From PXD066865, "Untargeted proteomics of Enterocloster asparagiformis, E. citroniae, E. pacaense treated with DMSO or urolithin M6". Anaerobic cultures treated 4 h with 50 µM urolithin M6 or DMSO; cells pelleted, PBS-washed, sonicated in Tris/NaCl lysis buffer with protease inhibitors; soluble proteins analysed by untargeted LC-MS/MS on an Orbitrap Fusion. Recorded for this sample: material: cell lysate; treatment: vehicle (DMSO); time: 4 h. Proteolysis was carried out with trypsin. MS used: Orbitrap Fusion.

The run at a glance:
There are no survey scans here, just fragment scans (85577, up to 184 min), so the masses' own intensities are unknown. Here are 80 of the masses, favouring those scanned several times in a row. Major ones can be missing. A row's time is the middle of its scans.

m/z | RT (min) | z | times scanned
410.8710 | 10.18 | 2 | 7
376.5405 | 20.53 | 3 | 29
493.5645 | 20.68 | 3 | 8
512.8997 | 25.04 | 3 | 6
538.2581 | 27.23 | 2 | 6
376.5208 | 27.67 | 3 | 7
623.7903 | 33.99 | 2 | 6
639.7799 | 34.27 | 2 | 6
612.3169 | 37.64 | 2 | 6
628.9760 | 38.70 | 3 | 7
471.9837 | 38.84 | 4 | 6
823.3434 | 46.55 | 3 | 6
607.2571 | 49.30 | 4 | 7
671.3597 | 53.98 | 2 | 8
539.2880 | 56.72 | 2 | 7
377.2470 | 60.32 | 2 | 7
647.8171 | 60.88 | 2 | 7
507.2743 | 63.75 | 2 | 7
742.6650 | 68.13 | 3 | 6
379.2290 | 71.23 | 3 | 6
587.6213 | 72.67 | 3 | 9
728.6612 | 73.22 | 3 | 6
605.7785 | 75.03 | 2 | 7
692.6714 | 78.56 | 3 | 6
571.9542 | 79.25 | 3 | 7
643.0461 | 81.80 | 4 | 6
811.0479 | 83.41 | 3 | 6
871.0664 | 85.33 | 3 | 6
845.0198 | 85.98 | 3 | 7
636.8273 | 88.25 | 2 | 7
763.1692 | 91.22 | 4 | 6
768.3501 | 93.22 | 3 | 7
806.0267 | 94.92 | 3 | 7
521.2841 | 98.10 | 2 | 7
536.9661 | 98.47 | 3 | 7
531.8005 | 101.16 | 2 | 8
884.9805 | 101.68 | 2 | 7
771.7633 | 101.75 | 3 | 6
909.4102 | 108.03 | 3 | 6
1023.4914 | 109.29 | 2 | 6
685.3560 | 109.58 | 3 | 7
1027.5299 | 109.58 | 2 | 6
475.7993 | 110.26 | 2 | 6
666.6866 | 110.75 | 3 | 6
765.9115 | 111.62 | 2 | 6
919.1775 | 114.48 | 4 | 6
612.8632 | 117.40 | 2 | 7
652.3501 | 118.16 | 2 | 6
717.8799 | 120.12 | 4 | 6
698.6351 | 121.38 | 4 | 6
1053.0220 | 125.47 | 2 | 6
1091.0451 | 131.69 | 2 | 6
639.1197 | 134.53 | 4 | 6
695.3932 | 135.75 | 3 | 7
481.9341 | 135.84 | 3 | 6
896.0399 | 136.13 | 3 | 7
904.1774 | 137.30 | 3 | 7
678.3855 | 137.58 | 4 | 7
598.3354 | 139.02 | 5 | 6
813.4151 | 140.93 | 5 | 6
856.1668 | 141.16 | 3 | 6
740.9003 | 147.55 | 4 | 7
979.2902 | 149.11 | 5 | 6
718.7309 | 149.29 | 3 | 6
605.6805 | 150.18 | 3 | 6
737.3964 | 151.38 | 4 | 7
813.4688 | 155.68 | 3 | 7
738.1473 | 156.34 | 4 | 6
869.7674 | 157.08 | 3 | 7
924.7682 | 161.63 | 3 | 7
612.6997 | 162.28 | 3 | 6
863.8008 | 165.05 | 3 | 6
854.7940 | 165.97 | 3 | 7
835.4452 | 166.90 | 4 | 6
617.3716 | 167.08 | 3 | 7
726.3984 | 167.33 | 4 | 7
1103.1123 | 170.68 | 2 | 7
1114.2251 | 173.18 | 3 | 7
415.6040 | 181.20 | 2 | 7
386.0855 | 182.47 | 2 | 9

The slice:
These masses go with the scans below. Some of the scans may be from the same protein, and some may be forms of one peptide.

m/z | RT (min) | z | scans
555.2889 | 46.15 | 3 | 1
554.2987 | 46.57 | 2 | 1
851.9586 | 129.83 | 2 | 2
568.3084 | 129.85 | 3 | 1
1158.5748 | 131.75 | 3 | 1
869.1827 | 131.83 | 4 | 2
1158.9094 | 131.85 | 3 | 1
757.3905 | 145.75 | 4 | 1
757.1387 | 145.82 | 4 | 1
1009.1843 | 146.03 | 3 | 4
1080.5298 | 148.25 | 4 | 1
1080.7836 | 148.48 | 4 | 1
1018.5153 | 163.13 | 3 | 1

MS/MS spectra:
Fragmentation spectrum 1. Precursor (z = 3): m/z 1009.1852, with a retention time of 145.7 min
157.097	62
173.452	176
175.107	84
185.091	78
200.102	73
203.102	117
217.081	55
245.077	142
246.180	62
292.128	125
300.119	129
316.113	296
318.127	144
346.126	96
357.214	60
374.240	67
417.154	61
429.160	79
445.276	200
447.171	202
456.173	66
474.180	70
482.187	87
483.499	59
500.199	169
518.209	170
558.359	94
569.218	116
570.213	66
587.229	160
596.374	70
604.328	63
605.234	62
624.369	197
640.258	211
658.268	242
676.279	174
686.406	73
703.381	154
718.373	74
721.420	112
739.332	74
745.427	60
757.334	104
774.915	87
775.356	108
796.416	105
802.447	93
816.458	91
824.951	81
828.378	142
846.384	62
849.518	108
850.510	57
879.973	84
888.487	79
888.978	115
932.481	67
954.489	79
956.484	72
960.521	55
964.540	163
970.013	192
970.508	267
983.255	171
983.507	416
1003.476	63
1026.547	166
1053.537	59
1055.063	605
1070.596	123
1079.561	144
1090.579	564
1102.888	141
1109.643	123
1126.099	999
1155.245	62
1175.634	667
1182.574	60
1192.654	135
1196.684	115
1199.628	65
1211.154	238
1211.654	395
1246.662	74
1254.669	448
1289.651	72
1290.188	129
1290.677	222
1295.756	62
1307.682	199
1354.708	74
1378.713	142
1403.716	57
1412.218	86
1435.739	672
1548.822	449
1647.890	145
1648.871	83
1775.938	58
Proposed sequence: TTDEASAVAAGLYQVIGADIDDKYIAQVK (confident)
Source protein: Phosphoglucomutase (CLOSTASPAR_06745, C0DBT8, [Clostridium] asparagiforme)
Ions assigned:
1126.099 y21^2+
1435.739 y13
1175.634 y22^2+
1055.063 y19^2+
1090.579 y20^2+
1548.822 y14
1254.669 y24^2+
1211.654 y23^2+ iso1
316.113 int. DEA
970.508 y17^2+ iso1
658.268 b7-H2O
1211.154 y23^2+
447.171 b4
445.276 y4
1307.682 y11
970.013 y17^2+
676.279 b7
518.209 b5
500.199 b5-H2O
1026.547 y18^2+
964.540 y8
587.229 b6-H2O
1647.890 y15
318.127 b3
1079.561 y9
245.077 int. DE
828.378 b9-H2O
1378.713 y12
1192.654 y10
1290.188 y25^2+
300.119 b3-H2O
292.128 int. YQ
203.102 b2
721.420 y6
849.518 y7
757.334 b8-H2O
346.126 int. TDE
558.359 y5
774.915 y14^2+
1412.218 y27^2+
879.973 y16-NH3^2+
175.107 a2
429.160 b4-H2O
888.487 y16^2+
185.091 b2-H2O
1354.708 y26^2+
718.373 y13^2+
200.102 int. AQ
374.240 y3
605.234 b6
246.180 y2
846.384 b9
357.214 y3-NH3
1775.938 y16
1403.716 y27-NH3^2+
217.081 int. TD

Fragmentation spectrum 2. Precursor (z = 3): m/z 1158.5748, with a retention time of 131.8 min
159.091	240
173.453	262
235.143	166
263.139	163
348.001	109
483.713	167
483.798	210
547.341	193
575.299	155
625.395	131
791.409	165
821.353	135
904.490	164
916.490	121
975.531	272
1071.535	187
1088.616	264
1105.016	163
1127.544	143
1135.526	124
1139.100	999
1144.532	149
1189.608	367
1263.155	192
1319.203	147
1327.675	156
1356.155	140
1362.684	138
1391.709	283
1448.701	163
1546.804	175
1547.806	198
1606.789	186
Proposed sequence: VYWEDGAQFTPPHDKGVTEEVLAIEDLSTVK (fairly confident)
Source protein: Phosphoglucomutase (CLOSTASPAR_06745, C0DBT8, [Clostridium] asparagiforme)
Ions assigned:
1139.100 y21^2+
1189.608 y22^2+
975.531 y9
1088.616 y10
159.091 immonium W
1547.806 y14 iso1
547.341 y5
1263.155 y23^2+
1546.804 y14
235.143 a2
791.409 y7
904.490 y8
263.139 b2
1448.701 y27^2+
1362.684 y25^2+
821.353 b7
1135.526 b20-NH3^2+

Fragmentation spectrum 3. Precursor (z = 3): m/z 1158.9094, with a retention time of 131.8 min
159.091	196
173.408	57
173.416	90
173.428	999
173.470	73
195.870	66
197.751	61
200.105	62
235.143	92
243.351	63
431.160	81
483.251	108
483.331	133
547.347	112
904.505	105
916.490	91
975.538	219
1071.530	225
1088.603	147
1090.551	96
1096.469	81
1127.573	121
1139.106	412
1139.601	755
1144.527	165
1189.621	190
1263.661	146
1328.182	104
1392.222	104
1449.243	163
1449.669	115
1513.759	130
Proposed sequence: VYWEDGAQFTPPHDKGVTEEVLAIEDLSTVK selected as M+1 (tentative)
Source protein: Phosphoglucomutase (CLOSTASPAR_06745, C0DBT8, [Clostridium] asparagiforme), if the peptide is right
Ions assigned:
1139.601 y21^2+ iso1
1139.106 y21^2+
975.538 y9
159.091 immonium W
1189.621 y22^2+
1088.603 y10
547.347 y5
904.505 y8
235.143 a2
1096.469 b9
431.160 int. WED

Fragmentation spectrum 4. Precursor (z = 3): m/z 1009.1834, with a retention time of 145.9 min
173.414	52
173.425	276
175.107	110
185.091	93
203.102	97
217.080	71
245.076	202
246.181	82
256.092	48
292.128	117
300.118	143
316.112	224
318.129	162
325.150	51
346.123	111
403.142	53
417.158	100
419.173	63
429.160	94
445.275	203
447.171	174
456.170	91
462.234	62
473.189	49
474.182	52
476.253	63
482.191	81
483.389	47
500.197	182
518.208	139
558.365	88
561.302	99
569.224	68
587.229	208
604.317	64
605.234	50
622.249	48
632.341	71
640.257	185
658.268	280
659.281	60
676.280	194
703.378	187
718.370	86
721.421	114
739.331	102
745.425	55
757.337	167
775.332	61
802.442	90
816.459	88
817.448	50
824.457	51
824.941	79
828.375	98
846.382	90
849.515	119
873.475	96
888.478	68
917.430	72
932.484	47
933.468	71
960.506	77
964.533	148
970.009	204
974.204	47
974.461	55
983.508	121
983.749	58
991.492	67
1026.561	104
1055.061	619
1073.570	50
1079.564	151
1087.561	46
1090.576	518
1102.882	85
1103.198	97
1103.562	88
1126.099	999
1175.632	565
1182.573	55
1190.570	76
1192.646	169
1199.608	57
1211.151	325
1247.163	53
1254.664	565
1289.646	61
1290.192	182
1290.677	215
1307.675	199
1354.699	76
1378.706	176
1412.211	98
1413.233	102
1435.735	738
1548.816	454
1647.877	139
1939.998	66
Same precursor as scan 1 and at about the same time. Shared peaks include that scan's y20^2+, y21^2+, y22^2+, y23^2+, y24^2+, y25^2+, y26^2+ and y27^2+.
Proposed sequence: TTDEASAVAAGLYQVIGADIDDKYIAQVK (confident)
Source protein: Phosphoglucomutase (CLOSTASPAR_06745, C0DBT8, [Clostridium] asparagiforme)
Ions assigned:
1126.099 y21^2+
1435.735 y13
1055.061 y19^2+
1175.632 y22^2+
1254.664 y24^2+
1090.576 y20^2+
1548.816 y14
1211.151 y23^2+
658.268 b7-H2O
316.112 int. DEA
1290.677 y11-NH3
587.229 b6-H2O
970.009 y17^2+
445.275 y4
245.076 int. DE
1307.675 y11
676.280 b7
1290.192 y25^2+
500.197 b5-H2O
1378.706 y12
447.171 b4
1192.646 y10
757.337 b8-H2O
318.129 b3
1079.564 y9
964.533 y8
300.118 b3-H2O
518.208 b5
1647.877 y15
849.515 y7
292.128 int. YQ
721.421 y6
346.123 int. TDE
175.107 a2
1026.561 y18^2+
417.158 int. TDEA
1412.211 y27^2+
828.375 b9-H2O
203.102 b2
429.160 b4-H2O
185.091 b2-H2O
846.382 b9
558.365 y5
718.370 y13^2+
246.181 y2
1354.699 y26^2+
917.430 b10
217.080 int. TD
888.478 y16^2+
419.173 a4
462.234 int. GLYQ
775.332 b8
403.142 int. DEAS
824.457 y15^2+
605.234 b6

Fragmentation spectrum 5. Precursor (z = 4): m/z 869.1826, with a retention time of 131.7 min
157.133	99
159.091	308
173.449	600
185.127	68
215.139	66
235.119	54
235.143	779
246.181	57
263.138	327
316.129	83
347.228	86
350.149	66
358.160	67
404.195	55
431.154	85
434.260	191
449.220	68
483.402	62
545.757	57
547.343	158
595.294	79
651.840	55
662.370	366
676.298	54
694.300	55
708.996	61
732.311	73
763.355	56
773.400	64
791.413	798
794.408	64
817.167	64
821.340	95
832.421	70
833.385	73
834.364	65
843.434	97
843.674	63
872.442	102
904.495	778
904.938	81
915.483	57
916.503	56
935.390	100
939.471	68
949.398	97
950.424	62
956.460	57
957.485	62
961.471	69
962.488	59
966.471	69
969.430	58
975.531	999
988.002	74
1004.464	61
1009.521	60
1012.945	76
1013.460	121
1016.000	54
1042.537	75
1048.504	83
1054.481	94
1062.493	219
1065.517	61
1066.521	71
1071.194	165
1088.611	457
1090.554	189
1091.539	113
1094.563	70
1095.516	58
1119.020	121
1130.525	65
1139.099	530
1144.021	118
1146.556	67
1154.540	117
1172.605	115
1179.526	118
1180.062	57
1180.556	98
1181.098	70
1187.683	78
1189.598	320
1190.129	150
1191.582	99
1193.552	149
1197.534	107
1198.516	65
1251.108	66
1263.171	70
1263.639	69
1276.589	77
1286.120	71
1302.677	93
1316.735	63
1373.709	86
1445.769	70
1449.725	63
The same neutral mass as scan 2, in a different charge state and at about the same time. Shared peaks include scan 2's b2, b7, y5, y7, y8, y9, y10 and y21^2+.
Proposed sequence: VYWEDGAQFTPPHDKGVTEEVLAIEDLSTVK (confident)
Source protein: Phosphoglucomutase (CLOSTASPAR_06745, C0DBT8, [Clostridium] asparagiforme)
Ions assigned:
975.531 y9
791.413 y7
235.143 a2
904.495 y8
1139.099 y21^2+
1088.611 y10
662.370 y6
263.138 b2
159.091 immonium W
434.260 y4
1071.194 y29^3+
547.343 y5
1193.552 b21^2+
1144.021 b20^2+
157.133 int. LA-CO
949.398 b8
821.340 b7
347.228 y3
431.154 int. WED
316.129 int. WE
1187.683 y11
1445.769 y13
185.127 int. LA
449.220 b3
358.160 int. EEV
350.149 int. YW
773.400 y7-H2O
1316.735 y12
246.181 y2
235.119 int. PH

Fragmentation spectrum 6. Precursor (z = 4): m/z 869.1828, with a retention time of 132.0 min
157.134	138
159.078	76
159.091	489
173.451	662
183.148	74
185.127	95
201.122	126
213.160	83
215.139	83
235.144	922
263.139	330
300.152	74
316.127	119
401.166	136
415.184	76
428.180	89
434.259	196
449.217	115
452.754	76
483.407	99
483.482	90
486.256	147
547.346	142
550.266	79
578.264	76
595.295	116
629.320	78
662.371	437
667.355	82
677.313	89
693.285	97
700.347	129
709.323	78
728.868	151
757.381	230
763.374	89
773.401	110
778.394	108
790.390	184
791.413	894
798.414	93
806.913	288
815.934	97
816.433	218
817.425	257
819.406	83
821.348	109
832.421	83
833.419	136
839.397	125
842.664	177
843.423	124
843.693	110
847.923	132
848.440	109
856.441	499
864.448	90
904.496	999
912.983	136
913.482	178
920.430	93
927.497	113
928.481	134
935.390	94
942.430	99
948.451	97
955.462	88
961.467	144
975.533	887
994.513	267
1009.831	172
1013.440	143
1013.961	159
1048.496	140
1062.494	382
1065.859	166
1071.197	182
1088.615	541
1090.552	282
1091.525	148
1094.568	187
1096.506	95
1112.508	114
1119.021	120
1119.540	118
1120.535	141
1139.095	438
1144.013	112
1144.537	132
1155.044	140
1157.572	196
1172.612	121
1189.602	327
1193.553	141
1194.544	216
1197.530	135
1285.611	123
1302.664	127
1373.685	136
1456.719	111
Same neutral mass as scan 2, at another charge and at about the same time. Recurring here: that scan's b2, b7, y5, y7, y8, y9, y10 and y21^2+.
Proposed sequence: VYWEDGAQFTPPHDKGVTEEVLAIEDLSTVK (fairly confident)
Source protein: Phosphoglucomutase (CLOSTASPAR_06745, C0DBT8, [Clostridium] asparagiforme)
Ions assigned:
904.496 y8
235.144 a2
791.413 y7
975.533 y9
1088.615 y10
159.091 immonium W
1139.095 y21^2+
662.371 y6
263.139 b2
434.259 y4
1071.197 y29^3+
547.346 y5
1193.553 b21^2+
157.134 int. LA-CO
1197.530 b10
201.122 int. VT
1285.611 b23^2+
316.127 int. WE
449.217 b3
1144.013 b20^2+
773.401 y7-H2O
821.348 b7
693.285 b5
185.127 int. LA
213.160 int. VL
550.266 a4
578.264 b4
452.754 y8^2+

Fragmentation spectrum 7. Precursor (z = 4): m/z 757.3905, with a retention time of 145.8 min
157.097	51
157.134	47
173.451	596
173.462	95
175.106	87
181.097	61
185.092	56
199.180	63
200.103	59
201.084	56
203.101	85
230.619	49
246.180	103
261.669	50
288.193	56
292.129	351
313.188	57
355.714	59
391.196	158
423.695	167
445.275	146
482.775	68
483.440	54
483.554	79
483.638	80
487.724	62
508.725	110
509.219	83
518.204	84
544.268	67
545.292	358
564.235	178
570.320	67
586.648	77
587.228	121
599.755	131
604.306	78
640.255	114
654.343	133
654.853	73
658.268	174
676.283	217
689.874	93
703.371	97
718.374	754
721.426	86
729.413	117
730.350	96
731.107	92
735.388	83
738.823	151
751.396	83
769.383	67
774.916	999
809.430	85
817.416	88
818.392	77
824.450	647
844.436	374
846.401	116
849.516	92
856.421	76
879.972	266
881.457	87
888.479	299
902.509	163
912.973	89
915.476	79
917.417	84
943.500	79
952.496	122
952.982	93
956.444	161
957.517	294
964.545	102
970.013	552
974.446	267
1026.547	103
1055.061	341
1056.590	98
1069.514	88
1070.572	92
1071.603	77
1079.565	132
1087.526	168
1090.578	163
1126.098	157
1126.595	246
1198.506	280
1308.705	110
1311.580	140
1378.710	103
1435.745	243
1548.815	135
Proposed sequence: TTDEASAVAAGLYQVIGADIDDKYIAQVK selected as M+1 (confident)
Source protein: Phosphoglucomutase (CLOSTASPAR_06745, C0DBT8, [Clostridium] asparagiforme)
Ions assigned:
774.916 y14^2+
718.374 y13^2+
824.450 y15^2+
970.013 y17^2+
292.129 int. YQ
1055.061 y19^2+
888.479 y16^2+
974.446 b11
879.972 y16-NH3^2+
1126.595 y21^2+ iso1
1435.745 y13
676.283 b7
658.268 b7-H2O
1087.526 b12
1090.578 y20^2+
956.444 b11-H2O
391.196 int. YQV
1126.098 y21^2+
445.275 y4
1548.815 y14
654.343 y11^2+
1079.565 y9
587.228 b6-H2O
1378.710 y12
1026.547 y18^2+
246.180 y2
964.545 y8
849.516 y7
1069.514 b12-H2O
175.106 a2
721.426 y6
203.101 b2
518.204 b5
917.417 b10
482.775 y8^2+
200.103 int. AQ
313.188 int. IAQ
185.092 b2-H2O
201.084 int. EA

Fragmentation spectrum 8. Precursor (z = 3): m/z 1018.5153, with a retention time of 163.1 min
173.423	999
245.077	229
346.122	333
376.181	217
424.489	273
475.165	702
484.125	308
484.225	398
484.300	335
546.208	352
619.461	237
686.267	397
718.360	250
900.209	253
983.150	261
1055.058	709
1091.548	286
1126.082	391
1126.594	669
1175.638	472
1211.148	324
Proposed sequence: [Formyl]-TTDEASAVAAGLYQVIGADIDDKYIAQVK (tentative)
Source protein: Phosphoglucomutase (CLOSTASPAR_06745, C0DBT8, [Clostridium] asparagiforme), if the peptide is right
Ions assigned:
1055.058 y19^2+
475.165 b4
1126.594 y21^2+ iso1
1175.638 y22^2+
686.267 b7-H2O
1126.082 y21^2+
546.208 b5
346.122 b3
1211.148 y23^2+
718.360 y13^2+
245.077 int. DE

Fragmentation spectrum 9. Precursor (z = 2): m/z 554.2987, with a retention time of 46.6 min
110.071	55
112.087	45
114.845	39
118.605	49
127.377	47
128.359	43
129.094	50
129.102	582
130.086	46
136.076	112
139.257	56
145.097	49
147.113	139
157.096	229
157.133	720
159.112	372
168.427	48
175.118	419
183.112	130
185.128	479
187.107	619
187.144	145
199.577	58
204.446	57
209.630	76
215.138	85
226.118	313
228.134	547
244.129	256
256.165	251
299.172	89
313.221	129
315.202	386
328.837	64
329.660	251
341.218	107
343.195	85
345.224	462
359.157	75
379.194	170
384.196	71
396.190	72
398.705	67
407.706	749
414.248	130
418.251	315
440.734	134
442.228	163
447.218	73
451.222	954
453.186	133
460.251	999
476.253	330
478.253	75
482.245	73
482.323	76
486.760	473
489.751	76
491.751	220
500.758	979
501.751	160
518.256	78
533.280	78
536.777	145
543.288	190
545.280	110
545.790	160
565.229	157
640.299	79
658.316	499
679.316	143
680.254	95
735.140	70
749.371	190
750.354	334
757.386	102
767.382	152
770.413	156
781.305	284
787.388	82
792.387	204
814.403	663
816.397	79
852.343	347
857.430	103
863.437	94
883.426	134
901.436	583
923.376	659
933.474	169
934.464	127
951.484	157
Proposed sequence: GVAIAYDSRR (confident)
Source protein: Phosphoglucomutase (CLOSTASPAR_06745, C0DBT8, [Clostridium] asparagiforme)
Ions assigned:
129.102 a2
228.134 b3
175.118 y1
750.354 y6-NH3
476.253 y8^2+
418.251 y3
256.165 int. AIA
157.096 b2
749.371 y6-H2O
933.474 b9
545.790 precursor-NH3^2+
951.484 y8
767.382 y6
679.316 y5-NH3
440.734 y7^2+
313.221 a4
934.464 y8-NH3
136.076 immonium Y
341.218 b4
863.437 y7-NH3
533.280 y4
384.196 y6^2+
112.087 immonium R-NH3

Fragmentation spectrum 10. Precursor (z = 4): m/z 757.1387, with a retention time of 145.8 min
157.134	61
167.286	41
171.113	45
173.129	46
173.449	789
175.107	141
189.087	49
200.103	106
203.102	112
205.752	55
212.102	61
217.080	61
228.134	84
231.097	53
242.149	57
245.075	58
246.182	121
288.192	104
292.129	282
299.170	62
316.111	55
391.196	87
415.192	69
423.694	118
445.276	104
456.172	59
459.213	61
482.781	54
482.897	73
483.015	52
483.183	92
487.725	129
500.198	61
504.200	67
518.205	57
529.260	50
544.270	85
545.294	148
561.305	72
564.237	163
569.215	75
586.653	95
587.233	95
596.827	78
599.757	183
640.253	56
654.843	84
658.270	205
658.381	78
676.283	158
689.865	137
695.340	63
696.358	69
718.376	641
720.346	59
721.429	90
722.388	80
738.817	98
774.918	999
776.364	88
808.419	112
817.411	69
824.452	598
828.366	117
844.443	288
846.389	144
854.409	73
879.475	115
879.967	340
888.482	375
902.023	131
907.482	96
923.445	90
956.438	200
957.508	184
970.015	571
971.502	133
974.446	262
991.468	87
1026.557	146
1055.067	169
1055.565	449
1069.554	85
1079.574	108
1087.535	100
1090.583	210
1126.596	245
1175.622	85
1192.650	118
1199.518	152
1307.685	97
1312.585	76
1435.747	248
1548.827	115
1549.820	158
Same neutral mass as scan 4, in a different charge state and at about the same time. Recurring here: that scan's y13^2+, y14, y15^2+, y16^2+, y17^2+, y18^2+, y19^2+ and y20^2+.
Proposed sequence: TTDEASAVAAGLYQVIGADIDDKYIAQVK (confident)
Source protein: Phosphoglucomutase (CLOSTASPAR_06745, C0DBT8, [Clostridium] asparagiforme)
Ions assigned:
774.918 y14^2+
718.376 y13^2+
824.452 y15^2+
970.015 y17^2+
888.482 y16^2+
879.967 y16-NH3^2+
292.129 int. YQ
974.446 b11
1435.747 y13
1090.583 y20^2+
658.270 b7-H2O
956.438 b11-H2O
1055.067 y19^2+
676.283 b7
1549.820 y14 iso1
1026.557 y18^2+
846.389 b9
175.107 a2
689.865 y12^2+
246.182 y2
1192.650 y10
828.366 b9-H2O
879.475 y16-H2O^2+
1548.827 y14
203.102 b2
1079.574 y9
200.103 int. AQ
445.276 y4
1087.535 b12
1307.685 y11
587.233 b6-H2O
721.429 y6
391.196 int. YQV
228.134 int. QV
596.827 y10^2+
299.170 int. AQV
217.080 int. TD
500.198 b5-H2O
245.075 int. DE
242.149 int. AVA
518.205 b5
482.781 y8^2+
189.087 int. TD-CO
171.113 int. AV

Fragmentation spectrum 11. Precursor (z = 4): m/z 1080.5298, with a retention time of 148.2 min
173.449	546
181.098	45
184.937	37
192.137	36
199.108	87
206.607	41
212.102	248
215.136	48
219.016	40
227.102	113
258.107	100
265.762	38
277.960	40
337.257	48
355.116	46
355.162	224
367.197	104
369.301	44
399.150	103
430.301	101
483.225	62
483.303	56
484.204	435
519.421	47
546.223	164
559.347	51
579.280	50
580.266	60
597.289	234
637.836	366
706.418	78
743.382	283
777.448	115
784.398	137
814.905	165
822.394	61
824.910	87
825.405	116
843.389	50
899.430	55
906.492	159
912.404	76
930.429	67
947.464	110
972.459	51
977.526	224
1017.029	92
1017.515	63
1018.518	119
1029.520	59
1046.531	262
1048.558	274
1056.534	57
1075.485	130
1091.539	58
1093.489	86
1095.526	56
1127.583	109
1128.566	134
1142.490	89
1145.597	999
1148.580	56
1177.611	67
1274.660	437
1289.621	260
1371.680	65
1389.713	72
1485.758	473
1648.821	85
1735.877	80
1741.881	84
Proposed sequence: ELGFTHVYVVPEQELPDGEFPTVSYPNPEAAEAFELGLK (confident)
Source protein: Phosphoglucomutase (CLOSTASPAR_06745, C0DBT8, [Clostridium] asparagiforme)
Ions assigned:
1145.597 b10
1485.758 y14
1274.660 y12
484.204 int. PEQE
637.836 y12^2+
743.382 y14^2+
1048.558 y10
1046.531 b9
1289.621 y24^2+
212.102 int. PN
597.289 int. PEQEL
977.526 y9
355.162 int. PEQ
814.905 b14^2+
546.223 int. PDGEF
906.492 y8
784.398 b7
825.405 y15^2+ iso1
777.448 y7
227.102 int. PE
947.464 b8
1127.583 b10-H2O
399.150 int. PDGE
430.301 y4
258.107 int. EQ
1017.029 y19^2+
824.910 y15^2+
199.108 int. PT
1648.821 y15
1741.881 b15
1735.877 y16
706.418 y6
1177.611 y11
1371.680 b12
559.347 y5
215.136 a2
181.098 int. PT-H2O

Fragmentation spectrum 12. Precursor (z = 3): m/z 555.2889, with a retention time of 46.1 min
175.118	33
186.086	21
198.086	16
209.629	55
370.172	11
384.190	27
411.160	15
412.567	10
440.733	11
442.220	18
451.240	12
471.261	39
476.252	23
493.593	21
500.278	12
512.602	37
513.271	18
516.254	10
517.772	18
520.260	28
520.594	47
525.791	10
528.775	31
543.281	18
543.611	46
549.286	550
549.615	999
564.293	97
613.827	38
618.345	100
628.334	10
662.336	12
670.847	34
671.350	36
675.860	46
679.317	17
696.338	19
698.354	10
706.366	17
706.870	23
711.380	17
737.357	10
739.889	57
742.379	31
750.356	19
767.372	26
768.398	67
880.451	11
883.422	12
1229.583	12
Relative to scan 9, this peptide measures about 556.26 Da heavier. The peaks in common include scan 9's y1, y6, y6^2+, y7^2+ and y8^2+.
Proposed sequence: QGGADKGVAIAYDSRR (confident)
Source protein: Phosphoglucomutase (CLOSTASPAR_06745, C0DBT8, [Clostridium] asparagiforme)
Ions assigned:
549.615 precursor-NH3^3+
549.286 precursor-H2O^3+
618.345 y11^2+
768.398 y15^2+
739.889 y14^2+
209.629 y3^2+
675.860 y12^2+
512.602 y15^3+
175.118 y1
384.190 y6^2+
767.372 y6
476.252 y8^2+
186.086 b2
493.593 y14^3+
696.338 y5
750.356 y6-NH3
679.317 y5-NH3
711.380 y13^2+
411.160 b5-H2O
1229.583 b13-NH3
880.451 y7
440.733 y7^2+
525.791 y9^2+
516.254 y4-NH3

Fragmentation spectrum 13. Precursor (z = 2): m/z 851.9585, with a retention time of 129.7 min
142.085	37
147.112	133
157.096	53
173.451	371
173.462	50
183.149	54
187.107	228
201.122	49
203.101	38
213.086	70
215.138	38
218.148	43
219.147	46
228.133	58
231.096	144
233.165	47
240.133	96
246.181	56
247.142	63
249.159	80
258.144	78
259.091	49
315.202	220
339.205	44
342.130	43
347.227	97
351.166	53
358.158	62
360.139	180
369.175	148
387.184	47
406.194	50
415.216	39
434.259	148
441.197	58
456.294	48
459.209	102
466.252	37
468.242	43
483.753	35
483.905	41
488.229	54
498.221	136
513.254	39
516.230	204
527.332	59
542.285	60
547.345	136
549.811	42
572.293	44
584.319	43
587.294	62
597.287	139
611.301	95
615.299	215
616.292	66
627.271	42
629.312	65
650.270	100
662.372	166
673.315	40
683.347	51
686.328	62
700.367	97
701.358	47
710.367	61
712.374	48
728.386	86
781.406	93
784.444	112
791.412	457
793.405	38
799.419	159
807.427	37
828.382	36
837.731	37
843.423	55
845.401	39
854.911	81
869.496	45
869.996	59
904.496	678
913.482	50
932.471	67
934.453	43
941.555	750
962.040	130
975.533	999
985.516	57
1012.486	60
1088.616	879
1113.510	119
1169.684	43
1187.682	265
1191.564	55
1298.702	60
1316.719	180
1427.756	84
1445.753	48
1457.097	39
Compared with scan 5, the neutral mass is about 1770.80 Da lighter. The peaks in common include that scan's y6, y7, y8, y9, y10, y11, y12 and y13.
Proposed sequence: GVTEEVLAIEDLSTVK (confident)
Source protein: Phosphoglucomutase (CLOSTASPAR_06745, C0DBT8, [Clostridium] asparagiforme)
Ions assigned:
975.533 y9
1088.616 y10
904.496 y8
791.412 y7
1187.682 y11
615.299 b6
516.230 b5
360.139 int. TEE
1316.719 y12
662.372 y6
799.419 b8
369.175 b4-H2O
434.259 y4
231.096 int. TE
597.287 b6-H2O
498.221 b5-H2O
547.345 y5
147.112 y1
459.209 int. VTEE
347.227 y3
240.133 b3-H2O
781.406 b8-H2O
728.386 b7
1427.756 y13-H2O
258.144 b3
213.086 int. TE-H2O
358.158 int. EEV
710.367 b7-H2O
1298.702 y12-H2O
246.181 y2
157.096 b2
259.091 int. EE
201.122 int. VT
1445.753 y13
387.184 b4
342.130 int. TEE-H2O
1169.684 y11-H2O
203.101 int. TE-CO

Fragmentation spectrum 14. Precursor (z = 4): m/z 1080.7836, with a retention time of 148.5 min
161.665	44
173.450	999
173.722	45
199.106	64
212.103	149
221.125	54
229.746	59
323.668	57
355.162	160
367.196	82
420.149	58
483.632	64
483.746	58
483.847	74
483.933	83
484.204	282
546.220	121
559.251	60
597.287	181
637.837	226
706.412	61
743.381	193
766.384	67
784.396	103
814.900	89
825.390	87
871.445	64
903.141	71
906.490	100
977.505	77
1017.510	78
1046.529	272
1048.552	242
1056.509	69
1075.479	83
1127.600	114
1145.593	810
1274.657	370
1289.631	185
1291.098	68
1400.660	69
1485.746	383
Proposed sequence: ELGFTHVYVVPEQELPDGEFPTVSYPNPEAAEAFELGLK selected as M+1 (fairly confident)
Source protein: Phosphoglucomutase (CLOSTASPAR_06745, C0DBT8, [Clostridium] asparagiforme)
Ions assigned:
1145.593 b10
1485.746 y14
1274.657 y12
484.204 int. PEQE
1046.529 b9
1048.552 y10
637.837 y12^2+
743.381 y14^2+
1289.631 y24^2+
597.287 int. PEQEL
355.162 int. PEQ
212.103 int. PN
546.220 int. PDGEF
784.396 b7
906.490 y8
814.900 b14^2+
766.384 b7-H2O
199.106 int. PT
871.445 b15^2+
706.412 y6

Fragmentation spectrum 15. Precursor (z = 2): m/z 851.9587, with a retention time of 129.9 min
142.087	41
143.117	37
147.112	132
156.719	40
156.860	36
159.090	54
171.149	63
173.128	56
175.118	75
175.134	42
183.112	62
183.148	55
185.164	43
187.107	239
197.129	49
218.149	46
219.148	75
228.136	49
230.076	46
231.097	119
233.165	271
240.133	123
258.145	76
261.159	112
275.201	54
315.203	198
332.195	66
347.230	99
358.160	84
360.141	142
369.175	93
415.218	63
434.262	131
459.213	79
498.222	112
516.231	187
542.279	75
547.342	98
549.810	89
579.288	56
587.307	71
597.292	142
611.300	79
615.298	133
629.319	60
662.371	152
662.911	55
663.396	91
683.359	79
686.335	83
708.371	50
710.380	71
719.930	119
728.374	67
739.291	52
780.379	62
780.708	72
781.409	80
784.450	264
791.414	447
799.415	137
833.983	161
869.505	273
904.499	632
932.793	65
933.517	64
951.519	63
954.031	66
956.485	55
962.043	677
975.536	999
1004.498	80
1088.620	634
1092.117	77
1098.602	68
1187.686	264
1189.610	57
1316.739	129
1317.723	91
The same precursor as scan 13 and at about the same time. Recurring here: scan 13's y5, y6, y7, y8, y9, y10, y11 and y12.
Proposed sequence: GVTEEVLAIEDLSTVK (confident)
Source protein: Phosphoglucomutase (CLOSTASPAR_06745, C0DBT8, [Clostridium] asparagiforme)
Ions assigned:
975.536 y9
1088.620 y10
904.499 y8
791.414 y7
1187.686 y11
516.231 b5
662.371 y6
360.141 int. TEE
597.292 b6-H2O
799.415 b8
615.298 b6
147.112 y1
434.262 y4
1316.739 y12
240.133 b3-H2O
231.097 int. TE
498.222 b5-H2O
347.230 y3
547.342 y5
369.175 b4-H2O
358.160 int. EEV
781.409 b8-H2O
258.145 b3
587.307 a6
728.374 b7

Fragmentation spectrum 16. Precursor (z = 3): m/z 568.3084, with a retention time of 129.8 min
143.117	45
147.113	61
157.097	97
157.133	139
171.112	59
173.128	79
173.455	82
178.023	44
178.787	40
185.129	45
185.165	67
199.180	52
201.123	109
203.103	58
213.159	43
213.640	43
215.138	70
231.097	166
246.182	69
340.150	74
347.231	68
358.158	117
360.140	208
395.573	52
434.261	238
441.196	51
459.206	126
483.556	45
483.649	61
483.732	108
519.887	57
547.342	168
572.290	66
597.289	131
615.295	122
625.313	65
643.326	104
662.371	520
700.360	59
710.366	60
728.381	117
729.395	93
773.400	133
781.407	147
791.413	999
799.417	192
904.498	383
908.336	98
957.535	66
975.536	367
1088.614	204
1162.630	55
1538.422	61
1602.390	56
The same neutral mass as scan 15, at another charge and at about the same time. Shared peaks include that scan's y3, y4, y5, y6, y7, y8, y9 and y10.
Proposed sequence: GVTEEVLAIEDLSTVK (confident)
Source protein: Phosphoglucomutase (CLOSTASPAR_06745, C0DBT8, [Clostridium] asparagiforme)
Ions assigned:
791.413 y7
662.371 y6
904.498 y8
975.536 y9
434.261 y4
360.140 int. TEE
1088.614 y10
799.417 b8
547.342 y5
231.097 int. TE
781.407 b8-H2O
157.133 int. LA-CO
773.400 y7-H2O
597.289 b6-H2O
459.206 int. VTEE
615.295 b6
358.158 int. EEV
728.381 b7
201.123 int. VT
157.097 b2
173.128 int. VT-CO
340.150 int. EEV-H2O
246.182 y2
347.231 y3
185.165 int. VL-CO
147.113 y1
710.366 b7-H2O
203.103 int. TE-CO
185.129 int. LA
213.159 int. VL

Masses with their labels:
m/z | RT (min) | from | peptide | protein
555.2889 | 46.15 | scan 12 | QGGADKGVAIAYDSRR | Phosphoglucomutase (C0DBT8)
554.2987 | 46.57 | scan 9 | GVAIAYDSRR | Phosphoglucomutase (C0DBT8)
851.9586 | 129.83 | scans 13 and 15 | GVTEEVLAIEDLSTVK | Phosphoglucomutase (C0DBT8)
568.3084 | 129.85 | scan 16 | GVTEEVLAIEDLSTVK | Phosphoglucomutase (C0DBT8)
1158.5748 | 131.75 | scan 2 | VYWEDGAQFTPPHDKGVTEEVLAIEDLSTVK | Phosphoglucomutase (C0DBT8)
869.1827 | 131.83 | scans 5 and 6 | VYWEDGAQFTPPHDKGVTEEVLAIEDLSTVK | Phosphoglucomutase (C0DBT8)
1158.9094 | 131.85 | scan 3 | VYWEDGAQFTPPHDKGVTEEVLAIEDLSTVK selected as M+1 (uncertain) | Phosphoglucomutase (C0DBT8), if the peptide is right
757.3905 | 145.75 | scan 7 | TTDEASAVAAGLYQVIGADIDDKYIAQVK selected as M+1 | Phosphoglucomutase (C0DBT8)
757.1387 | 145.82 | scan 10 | TTDEASAVAAGLYQVIGADIDDKYIAQVK | Phosphoglucomutase (C0DBT8)
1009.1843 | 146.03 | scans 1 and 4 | TTDEASAVAAGLYQVIGADIDDKYIAQVK | Phosphoglucomutase (C0DBT8)
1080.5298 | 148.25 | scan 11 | ELGFTHVYVVPEQELPDGEFPTVSYPNPEAAEAFELGLK | Phosphoglucomutase (C0DBT8)
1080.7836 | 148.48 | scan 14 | ELGFTHVYVVPEQELPDGEFPTVSYPNPEAAEAFELGLK selected as M+1 | Phosphoglucomutase (C0DBT8)
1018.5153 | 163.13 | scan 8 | [Formyl]-TTDEASAVAAGLYQVIGADIDDKYIAQVK (only a guess) | Phosphoglucomutase (C0DBT8), if the peptide is right

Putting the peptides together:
- Scans 1, 2, 4, 5, 6, 7, 9, 10, 11, 12, 13, 14, 15 and 16: 6 peptides of Phosphoglucomutase (CLOSTASPAR_06745, C0DBT8, [Clostridium] asparagiforme). These scans cover residues 24-39, 100-159 and 196-234 of its 522 residues. Scans 3 and 8 may belong here too.